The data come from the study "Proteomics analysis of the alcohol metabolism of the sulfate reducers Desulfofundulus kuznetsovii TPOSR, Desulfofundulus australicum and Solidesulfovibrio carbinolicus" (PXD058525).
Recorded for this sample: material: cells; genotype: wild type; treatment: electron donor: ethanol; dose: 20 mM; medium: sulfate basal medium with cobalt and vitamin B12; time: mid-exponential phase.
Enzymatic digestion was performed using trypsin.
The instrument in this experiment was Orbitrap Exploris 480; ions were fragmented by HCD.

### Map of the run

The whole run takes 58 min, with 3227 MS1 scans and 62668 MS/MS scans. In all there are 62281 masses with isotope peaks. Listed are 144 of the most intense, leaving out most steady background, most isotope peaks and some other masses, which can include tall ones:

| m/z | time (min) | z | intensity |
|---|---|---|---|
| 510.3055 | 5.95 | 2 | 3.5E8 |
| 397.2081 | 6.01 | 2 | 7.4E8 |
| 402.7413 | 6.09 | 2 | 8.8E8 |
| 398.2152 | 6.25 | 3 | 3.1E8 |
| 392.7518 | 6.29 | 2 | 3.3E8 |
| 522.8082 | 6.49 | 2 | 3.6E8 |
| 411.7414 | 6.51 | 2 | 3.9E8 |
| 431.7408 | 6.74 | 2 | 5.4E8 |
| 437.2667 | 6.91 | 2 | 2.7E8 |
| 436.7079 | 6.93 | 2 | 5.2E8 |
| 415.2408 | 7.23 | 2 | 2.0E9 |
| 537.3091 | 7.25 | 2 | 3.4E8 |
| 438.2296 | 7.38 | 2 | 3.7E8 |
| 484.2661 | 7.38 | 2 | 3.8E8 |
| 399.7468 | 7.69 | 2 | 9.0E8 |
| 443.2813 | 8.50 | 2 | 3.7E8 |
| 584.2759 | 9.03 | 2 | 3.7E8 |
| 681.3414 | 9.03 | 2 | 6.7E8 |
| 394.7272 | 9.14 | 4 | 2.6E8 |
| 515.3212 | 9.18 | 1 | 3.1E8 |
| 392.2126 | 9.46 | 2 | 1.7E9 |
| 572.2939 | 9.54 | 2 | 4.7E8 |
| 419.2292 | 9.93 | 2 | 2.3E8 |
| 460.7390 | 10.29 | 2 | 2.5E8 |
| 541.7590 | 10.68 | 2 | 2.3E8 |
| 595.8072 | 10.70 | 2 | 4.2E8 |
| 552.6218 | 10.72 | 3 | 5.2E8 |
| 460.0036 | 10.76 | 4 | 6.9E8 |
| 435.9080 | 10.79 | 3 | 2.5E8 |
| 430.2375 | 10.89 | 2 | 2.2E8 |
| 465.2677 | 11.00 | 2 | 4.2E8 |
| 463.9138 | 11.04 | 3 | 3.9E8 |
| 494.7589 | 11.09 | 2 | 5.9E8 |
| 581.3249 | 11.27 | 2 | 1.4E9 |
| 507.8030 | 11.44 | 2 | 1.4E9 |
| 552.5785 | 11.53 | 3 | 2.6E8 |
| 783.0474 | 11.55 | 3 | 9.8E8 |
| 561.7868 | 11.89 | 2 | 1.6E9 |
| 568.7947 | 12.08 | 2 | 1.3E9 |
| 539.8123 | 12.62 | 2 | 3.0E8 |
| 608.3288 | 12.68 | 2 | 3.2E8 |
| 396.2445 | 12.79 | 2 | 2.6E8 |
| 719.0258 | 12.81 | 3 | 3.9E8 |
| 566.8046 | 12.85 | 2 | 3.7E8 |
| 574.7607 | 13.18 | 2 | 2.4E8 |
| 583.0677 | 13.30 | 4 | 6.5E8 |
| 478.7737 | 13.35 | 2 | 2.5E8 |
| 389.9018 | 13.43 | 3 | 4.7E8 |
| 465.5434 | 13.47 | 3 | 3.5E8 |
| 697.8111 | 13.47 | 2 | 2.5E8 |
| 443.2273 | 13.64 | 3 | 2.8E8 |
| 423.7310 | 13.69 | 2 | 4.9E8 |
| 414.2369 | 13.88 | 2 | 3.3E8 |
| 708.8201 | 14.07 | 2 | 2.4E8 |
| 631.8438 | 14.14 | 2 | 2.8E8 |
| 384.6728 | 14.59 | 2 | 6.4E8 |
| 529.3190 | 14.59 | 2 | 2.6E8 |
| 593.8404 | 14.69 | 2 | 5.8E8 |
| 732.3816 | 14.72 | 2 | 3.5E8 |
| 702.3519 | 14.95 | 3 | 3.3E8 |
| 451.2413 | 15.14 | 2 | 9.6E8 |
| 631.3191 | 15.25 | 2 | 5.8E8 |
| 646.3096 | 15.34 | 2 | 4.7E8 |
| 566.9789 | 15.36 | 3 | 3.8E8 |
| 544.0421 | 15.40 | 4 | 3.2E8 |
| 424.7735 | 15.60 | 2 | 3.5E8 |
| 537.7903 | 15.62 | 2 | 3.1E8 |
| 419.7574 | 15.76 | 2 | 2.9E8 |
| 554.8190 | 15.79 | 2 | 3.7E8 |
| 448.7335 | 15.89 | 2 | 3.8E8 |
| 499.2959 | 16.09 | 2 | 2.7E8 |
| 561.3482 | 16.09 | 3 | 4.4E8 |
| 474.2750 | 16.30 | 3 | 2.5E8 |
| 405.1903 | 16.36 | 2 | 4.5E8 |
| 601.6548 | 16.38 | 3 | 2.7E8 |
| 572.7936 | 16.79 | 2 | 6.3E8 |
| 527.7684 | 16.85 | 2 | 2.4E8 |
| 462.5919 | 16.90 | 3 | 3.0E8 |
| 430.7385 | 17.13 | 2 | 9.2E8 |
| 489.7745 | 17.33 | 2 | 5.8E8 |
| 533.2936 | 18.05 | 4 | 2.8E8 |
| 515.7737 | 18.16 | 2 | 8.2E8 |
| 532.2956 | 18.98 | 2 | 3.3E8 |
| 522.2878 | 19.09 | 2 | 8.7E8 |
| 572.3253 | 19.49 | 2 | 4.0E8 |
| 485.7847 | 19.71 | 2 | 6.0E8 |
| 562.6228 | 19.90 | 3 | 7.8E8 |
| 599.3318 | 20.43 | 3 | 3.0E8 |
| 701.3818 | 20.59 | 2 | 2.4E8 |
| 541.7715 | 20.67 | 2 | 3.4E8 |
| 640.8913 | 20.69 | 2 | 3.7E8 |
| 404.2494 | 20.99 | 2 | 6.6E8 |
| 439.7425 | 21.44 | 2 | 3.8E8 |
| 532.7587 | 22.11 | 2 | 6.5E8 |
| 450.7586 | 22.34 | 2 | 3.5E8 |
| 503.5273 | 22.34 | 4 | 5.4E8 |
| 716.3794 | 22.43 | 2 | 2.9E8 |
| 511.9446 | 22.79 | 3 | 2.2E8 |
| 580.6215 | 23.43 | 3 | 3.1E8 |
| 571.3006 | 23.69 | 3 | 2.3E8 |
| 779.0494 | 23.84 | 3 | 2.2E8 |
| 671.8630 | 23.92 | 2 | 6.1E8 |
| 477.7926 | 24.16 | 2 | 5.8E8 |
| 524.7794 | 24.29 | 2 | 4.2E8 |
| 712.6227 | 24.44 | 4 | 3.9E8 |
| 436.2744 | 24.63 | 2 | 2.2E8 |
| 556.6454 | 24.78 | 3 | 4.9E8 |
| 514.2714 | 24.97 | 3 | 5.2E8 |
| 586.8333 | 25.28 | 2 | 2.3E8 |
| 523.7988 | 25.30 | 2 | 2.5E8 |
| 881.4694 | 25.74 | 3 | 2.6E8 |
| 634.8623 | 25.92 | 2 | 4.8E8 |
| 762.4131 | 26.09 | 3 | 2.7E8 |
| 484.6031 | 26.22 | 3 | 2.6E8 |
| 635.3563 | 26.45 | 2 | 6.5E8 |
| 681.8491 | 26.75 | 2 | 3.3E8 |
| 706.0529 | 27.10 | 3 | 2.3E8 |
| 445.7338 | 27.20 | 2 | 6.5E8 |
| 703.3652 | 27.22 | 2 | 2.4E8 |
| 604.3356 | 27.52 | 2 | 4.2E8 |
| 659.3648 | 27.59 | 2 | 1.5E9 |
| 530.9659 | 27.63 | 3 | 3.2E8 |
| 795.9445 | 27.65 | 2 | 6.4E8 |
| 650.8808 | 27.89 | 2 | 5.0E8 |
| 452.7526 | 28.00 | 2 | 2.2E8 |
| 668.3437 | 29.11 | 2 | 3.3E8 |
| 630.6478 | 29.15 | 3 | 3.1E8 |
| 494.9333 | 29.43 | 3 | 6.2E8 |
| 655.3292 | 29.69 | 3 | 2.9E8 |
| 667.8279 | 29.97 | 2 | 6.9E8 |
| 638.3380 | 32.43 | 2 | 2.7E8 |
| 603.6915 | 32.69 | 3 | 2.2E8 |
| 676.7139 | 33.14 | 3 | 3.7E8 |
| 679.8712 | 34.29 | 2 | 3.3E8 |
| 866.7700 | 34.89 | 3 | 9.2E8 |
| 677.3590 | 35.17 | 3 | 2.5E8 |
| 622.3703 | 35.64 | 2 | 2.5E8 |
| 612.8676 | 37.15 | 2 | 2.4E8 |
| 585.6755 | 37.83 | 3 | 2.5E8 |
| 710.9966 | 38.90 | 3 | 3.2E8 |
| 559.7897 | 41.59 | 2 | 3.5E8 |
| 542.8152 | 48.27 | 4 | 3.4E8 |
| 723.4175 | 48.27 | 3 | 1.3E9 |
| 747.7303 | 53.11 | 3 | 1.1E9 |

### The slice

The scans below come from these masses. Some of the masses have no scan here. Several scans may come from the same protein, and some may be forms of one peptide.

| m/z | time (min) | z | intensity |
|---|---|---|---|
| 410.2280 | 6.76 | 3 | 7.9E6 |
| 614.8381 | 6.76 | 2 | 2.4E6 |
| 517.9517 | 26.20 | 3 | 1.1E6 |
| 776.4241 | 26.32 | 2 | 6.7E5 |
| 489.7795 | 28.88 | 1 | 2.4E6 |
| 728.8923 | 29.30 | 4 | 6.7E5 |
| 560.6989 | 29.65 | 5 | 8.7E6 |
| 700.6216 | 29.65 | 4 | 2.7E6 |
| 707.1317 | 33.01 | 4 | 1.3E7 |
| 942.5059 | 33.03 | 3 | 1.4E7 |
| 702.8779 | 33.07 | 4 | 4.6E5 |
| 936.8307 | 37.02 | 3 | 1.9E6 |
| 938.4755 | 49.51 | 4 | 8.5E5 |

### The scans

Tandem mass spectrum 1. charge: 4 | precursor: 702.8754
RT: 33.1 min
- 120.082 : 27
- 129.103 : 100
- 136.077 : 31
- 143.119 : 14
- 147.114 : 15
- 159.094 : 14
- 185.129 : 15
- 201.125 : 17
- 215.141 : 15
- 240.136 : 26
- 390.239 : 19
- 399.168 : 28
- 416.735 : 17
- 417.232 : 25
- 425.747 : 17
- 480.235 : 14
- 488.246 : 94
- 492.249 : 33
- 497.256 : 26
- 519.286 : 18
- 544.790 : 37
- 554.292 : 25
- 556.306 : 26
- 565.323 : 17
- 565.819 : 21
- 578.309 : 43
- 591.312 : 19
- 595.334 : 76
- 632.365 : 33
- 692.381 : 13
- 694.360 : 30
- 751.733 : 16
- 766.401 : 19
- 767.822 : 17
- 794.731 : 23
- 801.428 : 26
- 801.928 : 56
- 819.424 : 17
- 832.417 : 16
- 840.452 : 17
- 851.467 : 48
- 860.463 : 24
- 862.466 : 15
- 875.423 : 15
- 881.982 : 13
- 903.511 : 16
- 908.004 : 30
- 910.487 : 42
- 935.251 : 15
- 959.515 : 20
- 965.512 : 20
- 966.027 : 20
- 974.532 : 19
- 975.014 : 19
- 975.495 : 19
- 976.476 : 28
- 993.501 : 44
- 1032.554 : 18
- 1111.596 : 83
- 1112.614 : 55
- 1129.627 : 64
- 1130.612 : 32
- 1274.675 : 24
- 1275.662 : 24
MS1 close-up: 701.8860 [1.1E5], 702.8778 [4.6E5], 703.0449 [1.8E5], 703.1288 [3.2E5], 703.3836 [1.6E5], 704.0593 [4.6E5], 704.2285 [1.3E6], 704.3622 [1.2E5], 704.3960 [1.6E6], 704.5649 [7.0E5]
Candidate peptides:
#1 (-17.03)-QVRPNPWDIVAEKYPEGTILEGSVK: high, 90%
Ions assigned: {"y(1)-H2O": 129.103, "imm(Y)": 136.077, "y(1)": 147.114, "imm(W)": 159.094, "y(4)": 390.239, "internal-PWD": 399.168, "b(8)-NH3++": 480.235, "internal-AEKY": 492.249, "y(5)": 519.286, "y(11)-H2O++": 556.306, "y(11)++": 565.323, "b(5)": 578.309, "y(6)": 632.365, "y(14)-H2O++": 766.401, "y(15)-H2O++": 801.928, "b(14)++": 840.452, "y(16)-H2O++": 851.467, "y(16)++": 860.463, "y(9)": 903.511, "y(17)-H2O++": 908.004, "y(18)-H2O++": 965.512, "y(18)-NH3++": 966.027, "y(18)++": 974.532, "b(8)": 976.476, "y(10)": 1032.554, "y(11)-H2O": 1111.596, "y(11)-NH3": 1112.614, "y(11)": 1129.627, "y(12)-H2O": 1274.675, "y(12)-NH3": 1275.662}

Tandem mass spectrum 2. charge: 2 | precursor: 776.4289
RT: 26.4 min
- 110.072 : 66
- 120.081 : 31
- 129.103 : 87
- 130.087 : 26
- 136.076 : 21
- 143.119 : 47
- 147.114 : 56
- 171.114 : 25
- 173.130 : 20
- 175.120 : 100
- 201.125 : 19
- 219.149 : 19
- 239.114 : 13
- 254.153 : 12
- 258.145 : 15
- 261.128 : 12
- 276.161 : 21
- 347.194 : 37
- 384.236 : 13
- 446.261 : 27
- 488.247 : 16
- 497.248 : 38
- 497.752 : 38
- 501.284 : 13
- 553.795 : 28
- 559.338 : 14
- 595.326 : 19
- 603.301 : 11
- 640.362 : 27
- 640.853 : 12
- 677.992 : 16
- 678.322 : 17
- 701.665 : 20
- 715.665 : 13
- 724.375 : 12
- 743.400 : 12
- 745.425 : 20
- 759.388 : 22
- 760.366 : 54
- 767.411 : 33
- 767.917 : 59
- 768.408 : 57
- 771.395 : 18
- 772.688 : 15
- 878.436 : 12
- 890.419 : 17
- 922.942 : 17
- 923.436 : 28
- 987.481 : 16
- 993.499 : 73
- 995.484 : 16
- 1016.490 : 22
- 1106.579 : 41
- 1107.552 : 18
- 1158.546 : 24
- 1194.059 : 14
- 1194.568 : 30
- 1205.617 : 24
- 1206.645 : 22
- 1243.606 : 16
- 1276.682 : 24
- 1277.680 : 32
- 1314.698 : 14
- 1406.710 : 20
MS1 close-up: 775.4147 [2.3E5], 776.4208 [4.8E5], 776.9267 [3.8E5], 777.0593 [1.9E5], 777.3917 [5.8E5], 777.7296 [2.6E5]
Candidate peptides:
#1 QVRPNPWDIVAEK: high, 85%
Ions assigned: {"y(1)-H2O": 129.103, "y(1)-NH3": 130.087, "y(1)": 147.114, "y(2)-H2O": 258.145, "y(3)": 347.194, "b(3)": 384.236, "y(4)": 446.261, "b(8)-H2O++": 488.247, "b(8)++": 497.248, "b(8)++ M+1": 497.752, "b(9)++": 553.795, "y(5)": 559.338, "b(5)": 595.326, "parent-H2O++": 767.411, "parent-NH3++": 767.917, "b(8)": 993.499, "b(9)": 1106.579, "b(11)": 1276.682, "b(11) M+1": 1277.680}

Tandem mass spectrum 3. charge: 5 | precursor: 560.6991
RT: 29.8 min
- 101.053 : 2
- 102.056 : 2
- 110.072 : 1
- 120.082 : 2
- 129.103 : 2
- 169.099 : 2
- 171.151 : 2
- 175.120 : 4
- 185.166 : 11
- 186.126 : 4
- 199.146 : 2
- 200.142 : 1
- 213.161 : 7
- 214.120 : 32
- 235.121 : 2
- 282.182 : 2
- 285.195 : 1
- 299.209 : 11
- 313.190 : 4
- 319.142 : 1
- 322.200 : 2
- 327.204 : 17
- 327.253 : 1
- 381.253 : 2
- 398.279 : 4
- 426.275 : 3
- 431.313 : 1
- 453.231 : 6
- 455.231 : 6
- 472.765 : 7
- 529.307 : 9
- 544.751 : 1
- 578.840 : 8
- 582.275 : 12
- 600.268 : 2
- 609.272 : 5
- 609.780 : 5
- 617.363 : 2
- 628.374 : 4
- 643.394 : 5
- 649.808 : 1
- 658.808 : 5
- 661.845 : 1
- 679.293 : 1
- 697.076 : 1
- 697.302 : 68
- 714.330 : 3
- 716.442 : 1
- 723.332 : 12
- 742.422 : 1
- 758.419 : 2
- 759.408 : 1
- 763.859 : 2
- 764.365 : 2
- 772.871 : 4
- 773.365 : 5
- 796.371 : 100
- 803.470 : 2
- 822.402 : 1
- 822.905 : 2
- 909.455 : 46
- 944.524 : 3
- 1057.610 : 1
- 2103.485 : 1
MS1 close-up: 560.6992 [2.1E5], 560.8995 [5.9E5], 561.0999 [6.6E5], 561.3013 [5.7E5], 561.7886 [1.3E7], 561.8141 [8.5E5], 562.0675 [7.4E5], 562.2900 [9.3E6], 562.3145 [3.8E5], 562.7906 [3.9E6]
Candidate peptides:
#1 HPSQMVHVGDEVEVVVLSVDPDKKR: very high, 99%
Ions assigned: {"imm(E)": 102.056, "imm(H)": 110.072, "y(1)": 175.120, "b(2)": 235.121, "y(5)-H2O++": 313.190, "y(5)++": 322.200, "y(3)": 431.313, "y(8)++": 472.765, "y(9)++": 529.307, "b(10)++": 544.751, "y(10)++": 578.840, "b(11)-H2O++": 600.268, "b(11)++": 609.272, "b(11)++ M+1": 609.780, "y(11)++": 628.374, "y(5)": 643.394, "b(12)-H2O++": 649.808, "b(12)++": 658.808, "b(13)-H2O++": 714.330, "b(13)++": 723.332, "y(13)++": 742.422, "y(6)": 758.419, "b(14)-H2O++": 763.859, "b(14)-H2O++ M+1": 764.365, "b(14)++": 772.871, "b(15)++": 822.402, "b(15)++ M+1": 822.905, "y(8)": 944.524, "y(9)": 1057.610}

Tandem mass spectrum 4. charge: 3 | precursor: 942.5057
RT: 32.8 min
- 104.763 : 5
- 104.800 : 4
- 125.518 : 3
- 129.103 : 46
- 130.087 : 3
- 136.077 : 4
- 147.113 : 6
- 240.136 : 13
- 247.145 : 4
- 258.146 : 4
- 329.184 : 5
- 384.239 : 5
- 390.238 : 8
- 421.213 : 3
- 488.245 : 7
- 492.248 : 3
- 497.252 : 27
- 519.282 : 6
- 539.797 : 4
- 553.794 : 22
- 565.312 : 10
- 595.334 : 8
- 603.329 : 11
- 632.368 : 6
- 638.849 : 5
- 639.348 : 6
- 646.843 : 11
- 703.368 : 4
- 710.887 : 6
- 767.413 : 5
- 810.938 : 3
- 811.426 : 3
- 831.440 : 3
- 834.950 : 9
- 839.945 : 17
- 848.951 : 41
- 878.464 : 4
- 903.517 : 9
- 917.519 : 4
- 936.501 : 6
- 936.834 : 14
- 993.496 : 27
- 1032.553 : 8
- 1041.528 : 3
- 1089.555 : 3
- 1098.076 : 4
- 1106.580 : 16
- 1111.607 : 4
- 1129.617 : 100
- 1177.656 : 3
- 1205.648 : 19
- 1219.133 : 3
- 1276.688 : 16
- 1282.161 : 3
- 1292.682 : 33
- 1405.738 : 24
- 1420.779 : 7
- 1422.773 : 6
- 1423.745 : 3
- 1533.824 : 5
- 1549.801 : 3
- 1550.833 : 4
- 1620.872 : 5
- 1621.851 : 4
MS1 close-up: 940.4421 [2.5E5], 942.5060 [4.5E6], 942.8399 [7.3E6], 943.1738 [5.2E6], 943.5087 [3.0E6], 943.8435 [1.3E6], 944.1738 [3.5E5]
Relative to scan 1, the neutral mass is about 17.02 Da heavier. Recurring here: that scan's y(1), y(4), y(5), y(6), y(9), y(10), y(11) and y(11)++. Shifted by that mass, divided by the ion's charge: scan 1's b(5) to 595.334, b(8) to 993.496, b(14)++ to 848.951.
Candidate peptides:
#1 QVRPNPWDIVAEKYPEGTILEGSVK: very high, 99%
Ions assigned: {"y(1)-H2O": 129.103, "y(1)-NH3": 130.087, "imm(Y)": 136.077, "y(1)": 147.113, "internal-EK-H2O": 240.136, "internal-EK": 258.146, "internal-AEK": 329.184, "b(3)": 384.239, "y(4)": 390.238, "internal-EKY": 421.213, "b(8)-H2O++": 488.245, "internal-AEKY": 492.248, "b(8)++": 497.252, "y(5)": 519.282, "b(9)++": 553.794, "y(11)++": 565.312, "b(5)": 595.334, "b(10)++": 603.329, "y(6)": 632.368, "b(11)++": 638.849, "b(11)++ M+1": 639.348, "y(12)++": 646.843, "b(12)++": 703.368, "y(13)++": 710.887, "b(13)++": 767.413, "y(15)++": 810.938, "b(14)-H2O++": 839.945, "b(14)++": 848.951, "b(7)": 878.464, "y(9)": 903.517, "parent-H2O+++": 936.501, "parent-NH3+++": 936.834, "b(8)": 993.496, "y(10)": 1032.553, "b(9)-NH3": 1089.555, "b(9)": 1106.580, "y(11)-H2O": 1111.607, "y(11)": 1129.617, "a(10)": 1177.656, "b(10)": 1205.648, "b(11)": 1276.688, "b(23)-NH3++": 1282.161, "y(12)": 1292.682, "b(12)": 1405.738, "y(13)": 1420.779, "b(13)": 1533.824, "y(15)": 1620.872}

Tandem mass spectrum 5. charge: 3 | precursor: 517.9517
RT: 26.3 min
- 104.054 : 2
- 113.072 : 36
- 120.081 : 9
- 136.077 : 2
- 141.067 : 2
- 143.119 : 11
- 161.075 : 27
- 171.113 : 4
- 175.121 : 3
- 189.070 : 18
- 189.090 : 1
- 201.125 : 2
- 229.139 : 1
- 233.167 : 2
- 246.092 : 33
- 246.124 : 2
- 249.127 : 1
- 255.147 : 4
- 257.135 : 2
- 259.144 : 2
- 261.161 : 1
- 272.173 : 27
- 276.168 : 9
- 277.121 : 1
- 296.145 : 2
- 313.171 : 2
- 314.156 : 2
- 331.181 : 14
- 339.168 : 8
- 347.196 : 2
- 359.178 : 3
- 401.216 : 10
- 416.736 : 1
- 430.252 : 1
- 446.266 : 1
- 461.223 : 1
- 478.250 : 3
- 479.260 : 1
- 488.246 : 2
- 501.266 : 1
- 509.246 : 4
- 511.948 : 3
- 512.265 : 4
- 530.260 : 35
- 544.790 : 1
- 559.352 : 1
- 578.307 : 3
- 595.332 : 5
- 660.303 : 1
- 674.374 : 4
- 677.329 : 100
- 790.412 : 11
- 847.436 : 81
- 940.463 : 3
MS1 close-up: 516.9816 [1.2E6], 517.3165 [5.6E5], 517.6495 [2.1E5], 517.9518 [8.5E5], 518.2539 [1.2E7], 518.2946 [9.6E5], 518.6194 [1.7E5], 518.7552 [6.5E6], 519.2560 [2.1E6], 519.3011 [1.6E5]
The same neutral mass as scan 2, in a different charge state and at about the same time. The peaks in common include that scan's b(5), y(3), y(4) and y(5).
Candidate peptides:
#1 QVRPNPWDIVAEK: moderate, 80%
Ions assigned: {"y(3)": 347.196, "y(4)": 446.266, "y(8)++": 479.260, "b(8)-H2O++": 488.246, "parent-H2O+++": 511.948, "b(9)-H2O++": 544.790, "y(5)": 559.352, "b(5)-NH3": 578.307, "b(5)": 595.332, "y(6)": 674.374}
Looks chimeric with: GMGLFEEPR/2 at m/z 518.25, with y(1) 175.121, b(2) 189.070, b(3) 246.092, y(2) 272.173, b(4) 359.178, y(3) 401.216, y(4) 530.260, y(5) 677.329, y(6) 790.412, y(7) 847.436

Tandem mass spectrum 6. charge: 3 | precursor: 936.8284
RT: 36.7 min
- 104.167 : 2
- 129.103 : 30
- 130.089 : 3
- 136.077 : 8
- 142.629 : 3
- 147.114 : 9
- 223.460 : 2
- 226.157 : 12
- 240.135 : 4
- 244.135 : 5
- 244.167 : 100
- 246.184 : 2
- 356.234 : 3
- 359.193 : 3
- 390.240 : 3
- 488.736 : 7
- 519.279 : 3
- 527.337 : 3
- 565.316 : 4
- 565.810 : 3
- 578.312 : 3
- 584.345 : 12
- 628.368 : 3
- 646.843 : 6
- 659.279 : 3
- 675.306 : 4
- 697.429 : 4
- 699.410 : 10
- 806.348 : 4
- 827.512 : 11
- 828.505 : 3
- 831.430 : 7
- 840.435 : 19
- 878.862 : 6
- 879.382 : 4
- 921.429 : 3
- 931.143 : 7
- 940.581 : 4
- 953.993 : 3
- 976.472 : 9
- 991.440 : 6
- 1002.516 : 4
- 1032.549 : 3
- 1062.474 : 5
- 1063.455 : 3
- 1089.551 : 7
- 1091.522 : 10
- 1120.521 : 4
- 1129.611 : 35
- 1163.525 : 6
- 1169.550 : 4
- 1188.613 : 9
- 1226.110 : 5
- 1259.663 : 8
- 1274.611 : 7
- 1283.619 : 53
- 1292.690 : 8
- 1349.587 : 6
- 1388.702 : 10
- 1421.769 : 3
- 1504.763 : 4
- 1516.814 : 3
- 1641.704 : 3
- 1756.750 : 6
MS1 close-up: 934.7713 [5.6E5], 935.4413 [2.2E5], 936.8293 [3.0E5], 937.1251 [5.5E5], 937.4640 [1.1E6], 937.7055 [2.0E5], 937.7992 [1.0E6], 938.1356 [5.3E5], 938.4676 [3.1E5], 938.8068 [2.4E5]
The same neutral mass as scan 1, in a different charge state, but 4 min later. Recurring here: scan 1's b(8), b(14)++, y(1), y(4), y(5), y(10), y(11) and y(11)++.
Candidate peptides:
#1 (-17.03)-QVRPNPWDIVAEKYPEGTILEGSVK: very high, 99%
Ions assigned: {"y(1)-H2O": 129.103, "y(1)-NH3": 130.089, "imm(Y)": 136.077, "y(1)": 147.114, "y(2)": 246.184, "y(4)": 390.240, "b(8)++": 488.736, "y(5)": 519.279, "y(11)++": 565.316, "b(5)": 578.312, "y(12)++": 646.843, "b(14)-H2O++": 831.430, "b(14)++": 840.435, "parent-NH3+++": 931.143, "b(8)": 976.472, "y(10)": 1032.549, "b(9)": 1089.551, "y(11)": 1129.611, "b(10)": 1188.613, "b(11)": 1259.663, "y(12)": 1292.690, "b(12)": 1388.702, "b(13)": 1516.814}

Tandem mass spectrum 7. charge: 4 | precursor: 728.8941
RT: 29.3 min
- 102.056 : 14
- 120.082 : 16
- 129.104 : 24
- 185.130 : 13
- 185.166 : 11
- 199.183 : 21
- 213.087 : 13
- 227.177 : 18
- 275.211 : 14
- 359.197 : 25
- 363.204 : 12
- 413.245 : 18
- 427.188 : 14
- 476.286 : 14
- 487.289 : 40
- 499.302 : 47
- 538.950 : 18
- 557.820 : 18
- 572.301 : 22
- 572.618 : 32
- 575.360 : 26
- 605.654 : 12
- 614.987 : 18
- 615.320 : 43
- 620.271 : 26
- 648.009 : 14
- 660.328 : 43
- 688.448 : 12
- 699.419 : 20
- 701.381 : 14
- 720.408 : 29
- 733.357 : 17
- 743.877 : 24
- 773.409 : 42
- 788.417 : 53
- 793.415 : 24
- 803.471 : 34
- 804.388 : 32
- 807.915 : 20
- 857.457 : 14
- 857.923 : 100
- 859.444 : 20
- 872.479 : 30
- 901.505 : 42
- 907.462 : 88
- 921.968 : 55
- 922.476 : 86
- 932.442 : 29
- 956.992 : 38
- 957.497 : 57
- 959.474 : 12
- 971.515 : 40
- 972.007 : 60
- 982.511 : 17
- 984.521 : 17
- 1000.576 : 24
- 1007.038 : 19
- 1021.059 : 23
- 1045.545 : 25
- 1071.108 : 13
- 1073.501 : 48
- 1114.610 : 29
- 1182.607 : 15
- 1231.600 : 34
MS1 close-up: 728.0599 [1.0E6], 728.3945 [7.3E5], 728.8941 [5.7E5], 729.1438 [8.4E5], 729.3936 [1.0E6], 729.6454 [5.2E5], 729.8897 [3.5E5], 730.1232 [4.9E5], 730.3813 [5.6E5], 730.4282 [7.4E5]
Candidate peptides:
#1 LRHPSQMVHVGDEVEVVVLSVDPDKK: high, 90%
Ions assigned: {"imm(E)": 102.056, "y(1)-H2O": 129.104, "y(2)": 275.211, "internal-VDPD": 427.188, "y(13)+++": 476.286, "y(4)": 487.289, "y(6)": 701.381, "b(13)++": 743.877, "y(7)": 788.417, "b(14)++": 793.415, "b(15)++": 857.923, "y(8)": 901.505, "b(16)++": 907.462, "b(17)++": 956.992, "b(17)++ M+1": 957.497, "parent+++": 971.515, "y(18)++": 982.511, "y(9)": 1000.576}

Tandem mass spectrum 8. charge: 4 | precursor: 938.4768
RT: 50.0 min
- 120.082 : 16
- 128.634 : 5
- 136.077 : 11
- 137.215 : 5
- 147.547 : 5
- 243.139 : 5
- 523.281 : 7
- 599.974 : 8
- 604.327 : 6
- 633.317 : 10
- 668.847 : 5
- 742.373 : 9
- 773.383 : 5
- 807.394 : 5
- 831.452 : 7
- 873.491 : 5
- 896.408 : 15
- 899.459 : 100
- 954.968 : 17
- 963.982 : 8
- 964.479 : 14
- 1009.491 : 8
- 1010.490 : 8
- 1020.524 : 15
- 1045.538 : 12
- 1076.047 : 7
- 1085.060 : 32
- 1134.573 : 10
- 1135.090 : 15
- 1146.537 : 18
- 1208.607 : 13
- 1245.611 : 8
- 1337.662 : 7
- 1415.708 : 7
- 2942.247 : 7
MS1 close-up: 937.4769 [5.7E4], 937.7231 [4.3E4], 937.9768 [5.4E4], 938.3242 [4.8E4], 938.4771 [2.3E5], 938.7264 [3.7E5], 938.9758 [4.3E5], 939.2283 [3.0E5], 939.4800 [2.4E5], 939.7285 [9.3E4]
Candidate peptides:
#1 MSGKVTNLVDYGAFVELEPGVEGLVHISEMSWTR: high, 90%
Ions assigned: {"imm(F)": 120.082, "imm(Y)": 136.077, "b(10)++": 523.281, "y(16)+++": 599.974, "b(6)": 604.327, "b(12)++": 633.317, "b(13)++": 668.847, "b(14)++": 742.373, "b(8)": 831.452, "y(7)": 896.408, "y(16)++": 899.459, "y(17)-H2O++": 954.968, "y(17)++": 963.982, "y(17)++ M+1": 964.479, "y(8)": 1009.491, "y(8) M+1": 1010.490, "y(18)++": 1020.524, "b(10)": 1045.538, "y(19)-H2O++": 1076.047, "y(19)++": 1085.060, "y(20)++": 1134.573, "y(9)": 1146.537, "b(11)": 1208.607, "y(10)": 1245.611, "y(12)": 1415.708}

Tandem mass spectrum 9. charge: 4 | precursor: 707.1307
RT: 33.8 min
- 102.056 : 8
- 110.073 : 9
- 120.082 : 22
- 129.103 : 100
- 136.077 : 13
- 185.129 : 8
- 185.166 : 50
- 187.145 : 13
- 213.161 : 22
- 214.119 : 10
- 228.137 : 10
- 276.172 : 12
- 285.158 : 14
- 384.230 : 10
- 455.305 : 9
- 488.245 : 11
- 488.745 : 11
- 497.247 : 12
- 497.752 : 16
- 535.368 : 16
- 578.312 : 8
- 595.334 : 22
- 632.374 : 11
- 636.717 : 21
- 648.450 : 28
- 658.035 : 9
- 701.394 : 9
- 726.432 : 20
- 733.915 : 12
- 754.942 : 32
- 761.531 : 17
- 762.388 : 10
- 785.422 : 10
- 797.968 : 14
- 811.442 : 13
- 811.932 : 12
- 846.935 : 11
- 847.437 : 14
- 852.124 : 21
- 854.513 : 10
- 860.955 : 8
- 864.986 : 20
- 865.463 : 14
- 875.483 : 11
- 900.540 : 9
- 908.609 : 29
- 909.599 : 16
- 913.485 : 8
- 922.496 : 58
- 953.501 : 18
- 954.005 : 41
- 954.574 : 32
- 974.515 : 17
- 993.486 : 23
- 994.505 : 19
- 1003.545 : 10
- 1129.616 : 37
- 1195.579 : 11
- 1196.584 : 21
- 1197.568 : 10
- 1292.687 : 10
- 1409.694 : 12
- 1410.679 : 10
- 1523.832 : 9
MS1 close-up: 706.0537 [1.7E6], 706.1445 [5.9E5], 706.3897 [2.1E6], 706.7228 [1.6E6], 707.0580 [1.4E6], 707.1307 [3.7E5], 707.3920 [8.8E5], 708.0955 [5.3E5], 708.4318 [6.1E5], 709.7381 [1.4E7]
Same neutral mass as scan 4, in a different charge state. Recurring here: scan 4's b(3), b(5), b(8), b(8)++, y(11) and y(12).
Candidate peptides:
#1 QVRPNPWDIVAEKYPEGTILEGSVK: high, 90%
Ions assigned: {"imm(E)": 102.056, "y(1)-H2O": 129.103, "imm(Y)": 136.077, "b(2)": 228.137, "b(3)": 384.230, "b(8)-H2O++": 488.245, "b(8)-H2O++ M+1": 488.745, "b(8)++": 497.247, "b(5)-NH3": 578.312, "b(5)": 595.334, "y(18)++": 974.515, "b(8)": 993.486, "y(11)": 1129.616, "y(12)": 1292.687}

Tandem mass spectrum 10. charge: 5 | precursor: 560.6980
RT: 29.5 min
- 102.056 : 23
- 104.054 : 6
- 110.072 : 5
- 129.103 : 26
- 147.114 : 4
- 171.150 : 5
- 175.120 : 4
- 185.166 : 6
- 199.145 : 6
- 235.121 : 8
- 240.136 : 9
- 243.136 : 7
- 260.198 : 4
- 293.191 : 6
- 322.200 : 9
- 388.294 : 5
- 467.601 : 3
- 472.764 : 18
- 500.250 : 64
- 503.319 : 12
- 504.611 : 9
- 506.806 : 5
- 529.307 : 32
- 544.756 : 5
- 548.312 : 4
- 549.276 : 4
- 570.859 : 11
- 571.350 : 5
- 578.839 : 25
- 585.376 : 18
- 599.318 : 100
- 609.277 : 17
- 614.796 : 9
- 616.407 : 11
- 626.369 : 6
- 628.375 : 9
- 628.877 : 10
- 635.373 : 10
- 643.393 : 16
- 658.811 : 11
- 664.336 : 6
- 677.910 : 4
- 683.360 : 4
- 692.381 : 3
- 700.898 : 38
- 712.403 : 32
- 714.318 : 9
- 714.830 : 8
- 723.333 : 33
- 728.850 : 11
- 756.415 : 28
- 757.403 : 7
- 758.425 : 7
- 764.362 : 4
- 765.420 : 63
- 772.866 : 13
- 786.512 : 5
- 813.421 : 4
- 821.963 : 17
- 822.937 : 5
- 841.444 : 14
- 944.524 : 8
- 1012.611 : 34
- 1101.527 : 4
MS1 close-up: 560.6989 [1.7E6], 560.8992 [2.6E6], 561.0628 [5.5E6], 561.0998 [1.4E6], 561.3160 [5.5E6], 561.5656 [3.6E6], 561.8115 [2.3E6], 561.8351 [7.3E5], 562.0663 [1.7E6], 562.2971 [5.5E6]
Same precursor as scan 3 and at about the same time. Recurring here: scan 3's y(5), y(5)++, y(6), y(8), y(8)++, y(9)++, y(10)++ and y(11)++.
Candidate peptides:
#1 HPSQMVHVGDEVEVVVLSVDPDKKR: very high, 99%
Ions assigned: {"imm(E)": 102.056, "imm(M)": 104.054, "imm(H)": 110.072, "y(1)": 175.120, "b(2)": 235.121, "y(5)++": 322.200, "y(8)++": 472.764, "y(9)++": 529.307, "b(10)++": 544.756, "y(10)++": 578.839, "b(11)++": 609.277, "y(5)-NH3": 626.369, "y(11)++": 628.375, "y(11)++ M+1": 628.877, "y(5)": 643.393, "b(12)++": 658.811, "y(12)++": 677.910, "b(13)++": 723.333, "y(6)": 758.425, "b(14)++": 772.866, "y(8)": 944.524}
Looks chimeric with: RIDDVLEMEKPEGLIDKLK/4 at m/z 561.06, with y(1) 147.114, y(2) 260.198, y(3) 388.294, b(4) 500.250, y(4) 503.319, b(5) 599.318, y(5) 616.407, b(6) 712.403, y(7) 786.512, b(7) 841.444, y(9) 1012.611, b(9) 1101.527

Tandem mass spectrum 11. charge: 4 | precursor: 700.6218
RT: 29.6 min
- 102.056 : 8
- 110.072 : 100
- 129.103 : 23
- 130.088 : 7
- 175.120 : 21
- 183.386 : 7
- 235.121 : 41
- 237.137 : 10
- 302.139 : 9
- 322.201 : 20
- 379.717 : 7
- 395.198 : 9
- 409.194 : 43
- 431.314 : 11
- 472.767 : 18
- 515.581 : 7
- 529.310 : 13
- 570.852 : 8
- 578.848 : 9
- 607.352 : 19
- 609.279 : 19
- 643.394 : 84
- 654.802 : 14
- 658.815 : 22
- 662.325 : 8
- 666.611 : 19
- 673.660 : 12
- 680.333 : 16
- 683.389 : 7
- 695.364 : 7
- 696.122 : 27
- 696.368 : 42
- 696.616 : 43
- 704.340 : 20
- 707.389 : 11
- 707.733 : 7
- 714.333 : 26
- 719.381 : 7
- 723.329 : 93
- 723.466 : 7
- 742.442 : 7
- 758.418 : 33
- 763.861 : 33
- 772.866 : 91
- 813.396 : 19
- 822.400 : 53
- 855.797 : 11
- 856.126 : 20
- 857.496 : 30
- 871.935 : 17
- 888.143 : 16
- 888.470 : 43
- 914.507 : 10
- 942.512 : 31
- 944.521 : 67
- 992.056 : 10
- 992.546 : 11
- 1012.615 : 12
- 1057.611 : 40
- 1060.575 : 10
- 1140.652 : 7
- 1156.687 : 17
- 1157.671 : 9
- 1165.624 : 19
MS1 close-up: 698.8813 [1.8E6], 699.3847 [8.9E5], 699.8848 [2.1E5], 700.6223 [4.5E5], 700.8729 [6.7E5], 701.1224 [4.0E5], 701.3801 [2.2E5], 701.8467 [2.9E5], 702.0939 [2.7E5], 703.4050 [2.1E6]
Same neutral mass as scan 3, at another charge and at about the same time. Shared peaks include that scan's y(5), y(5)++, y(6), y(8), y(8)++, y(9), y(9)++ and y(10)++.
Candidate peptides:
#1 HPSQMVHVGDEVEVVVLSVDPDKKR: very high, 99%
Ions assigned: {"imm(E)": 102.056, "imm(H)": 110.072, "y(1)": 175.120, "b(2)": 235.121, "internal-VH": 237.137, "internal-SVD": 302.139, "y(5)++": 322.201, "y(6)++": 379.717, "b(7)++": 409.194, "y(3)": 431.314, "y(8)++": 472.767, "b(14)+++": 515.581, "y(9)++": 529.310, "y(10)++": 578.848, "b(11)++": 609.279, "y(5)": 643.394, "b(12)++": 658.815, "b(6)-H2O": 662.325, "b(6)": 680.333, "parent-H2O++++": 696.122, "parent-NH3++++": 696.368, "parent-NH3++++ M+1": 696.616, "y(19)+++": 707.389, "b(13)-H2O++": 714.333, "b(13)++": 723.329, "y(13)++": 742.442, "y(6)": 758.418, "b(14)-H2O++": 763.861, "b(14)++": 772.866, "b(15)-H2O++": 813.396, "b(15)++": 822.400, "y(23)+++": 855.797, "y(23)+++ M+1": 856.126, "y(7)": 857.496, "b(16)++": 871.935, "y(24)+++": 888.143, "y(24)+++ M+1": 888.470, "y(17)++": 942.512, "y(8)": 944.521, "y(18)++": 992.056, "y(9)": 1057.611, "y(19)++": 1060.575, "y(10)": 1156.687}

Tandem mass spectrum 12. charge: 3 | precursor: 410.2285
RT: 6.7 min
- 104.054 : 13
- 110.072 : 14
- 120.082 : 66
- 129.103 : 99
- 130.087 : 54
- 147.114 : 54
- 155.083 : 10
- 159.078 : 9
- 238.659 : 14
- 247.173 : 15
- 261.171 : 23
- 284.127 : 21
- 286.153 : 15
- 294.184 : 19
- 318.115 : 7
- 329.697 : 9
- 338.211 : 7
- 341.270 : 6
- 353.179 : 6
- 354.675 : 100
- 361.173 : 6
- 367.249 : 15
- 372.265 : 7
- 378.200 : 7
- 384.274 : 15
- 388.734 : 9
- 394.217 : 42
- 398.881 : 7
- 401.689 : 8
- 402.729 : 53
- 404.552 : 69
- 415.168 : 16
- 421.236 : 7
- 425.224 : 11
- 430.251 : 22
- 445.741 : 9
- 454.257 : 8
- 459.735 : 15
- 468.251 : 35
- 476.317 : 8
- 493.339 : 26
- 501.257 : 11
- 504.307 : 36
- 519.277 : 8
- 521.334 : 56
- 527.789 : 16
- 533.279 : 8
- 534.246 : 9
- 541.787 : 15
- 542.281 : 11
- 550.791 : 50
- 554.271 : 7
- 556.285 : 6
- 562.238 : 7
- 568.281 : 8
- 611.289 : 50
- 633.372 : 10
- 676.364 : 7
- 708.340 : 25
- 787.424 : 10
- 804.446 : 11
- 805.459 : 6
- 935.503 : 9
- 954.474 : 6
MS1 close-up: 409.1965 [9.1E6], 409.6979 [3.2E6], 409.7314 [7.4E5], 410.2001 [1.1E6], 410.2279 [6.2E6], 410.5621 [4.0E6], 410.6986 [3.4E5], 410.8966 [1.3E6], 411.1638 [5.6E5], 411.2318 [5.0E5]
Candidate peptides:
#1 KVRHPGEMFK: very high, 99%
Ions assigned: {"imm(M)": 104.054, "imm(H)": 110.072, "imm(F)": 120.082, "y(1)-H2O": 129.103, "y(1)-NH3": 130.087, "y(1)": 147.114, "internal-PG": 155.083, "b(4)++": 261.171, "internal-PGE": 284.127, "y(2)": 294.184, "internal-GEM": 318.115, "b(6)-NH3++": 329.697, "b(6)++": 338.211, "y(6)++": 354.675, "b(3)-NH3": 367.249, "b(3)": 384.274, "b(7)-NH3++": 394.217, "b(7)++": 402.729, "parent-NH3+++": 404.552, "internal-PGEM": 415.168, "y(3)": 425.224, "b(8)-NH3++": 459.735, "b(8)++": 468.251, "a(4)": 493.339, "y(8)++": 501.257, "b(4)-NH3": 504.307, "b(4)": 521.334, "b(9)++": 541.787, "y(9)-NH3++": 542.281, "y(9)++": 550.791, "y(4)": 554.271, "internal-PGEMF": 562.238, "y(5)": 611.289, "y(6)": 708.340, "b(7)-NH3": 787.424, "b(7)": 804.446, "b(8)": 935.503}

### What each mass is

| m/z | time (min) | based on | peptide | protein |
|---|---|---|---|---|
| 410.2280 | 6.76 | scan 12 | KVRHPGEMFK | Small ribosomal subunit protein bS1 (A0A4P6HG13) |
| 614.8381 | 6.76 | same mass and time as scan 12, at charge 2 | KVRHPGEMFK | Small ribosomal subunit protein bS1 (A0A4P6HG13) |
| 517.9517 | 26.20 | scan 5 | QVRPNPWDIVAEK (uncertain) | Small ribosomal subunit protein bS1 (A0A4P6HG13), if the peptide is right |
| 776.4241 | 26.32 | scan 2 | QVRPNPWDIVAEK | Small ribosomal subunit protein bS1 (A0A4P6HG13) |
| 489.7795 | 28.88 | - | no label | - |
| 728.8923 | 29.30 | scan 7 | LRHPSQMVHVGDEVEVVVLSVDPDKK | Small ribosomal subunit protein bS1 (A0A4P6HG13) |
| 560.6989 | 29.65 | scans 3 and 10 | HPSQMVHVGDEVEVVVLSVDPDKKR | Small ribosomal subunit protein bS1 (A0A4P6HG13) |
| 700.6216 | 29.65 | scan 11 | HPSQMVHVGDEVEVVVLSVDPDKKR | Small ribosomal subunit protein bS1 (A0A4P6HG13) |
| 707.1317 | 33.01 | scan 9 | QVRPNPWDIVAEKYPEGTILEGSVK | Small ribosomal subunit protein bS1 (A0A4P6HG13) |
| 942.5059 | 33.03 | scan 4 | QVRPNPWDIVAEKYPEGTILEGSVK | Small ribosomal subunit protein bS1 (A0A4P6HG13) |
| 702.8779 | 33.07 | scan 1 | (-17.03)-QVRPNPWDIVAEKYPEGTILEGSVK | Small ribosomal subunit protein bS1 (A0A4P6HG13) |
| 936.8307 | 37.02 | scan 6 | (-17.03)-QVRPNPWDIVAEKYPEGTILEGSVK | Small ribosomal subunit protein bS1 (A0A4P6HG13) |
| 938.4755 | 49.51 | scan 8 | MSGKVTNLVDYGAFVELEPGVEGLVHISEMSWTR | Small ribosomal subunit protein bS1 (A0A4P6HG13) |

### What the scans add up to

- Scans 1, 2, 3, 4, 6, 7, 8, 9, 10, 11 and 12: 6 peptides of Small ribosomal subunit protein bS1 (C3Y92_01540, A0A4P6HG13, Solidesulfovibrio carbinolicus). These scans cover residues 296-329, 331-357, 364-388 and 417-426 of its 576 residues. Scan 5 may belong here too.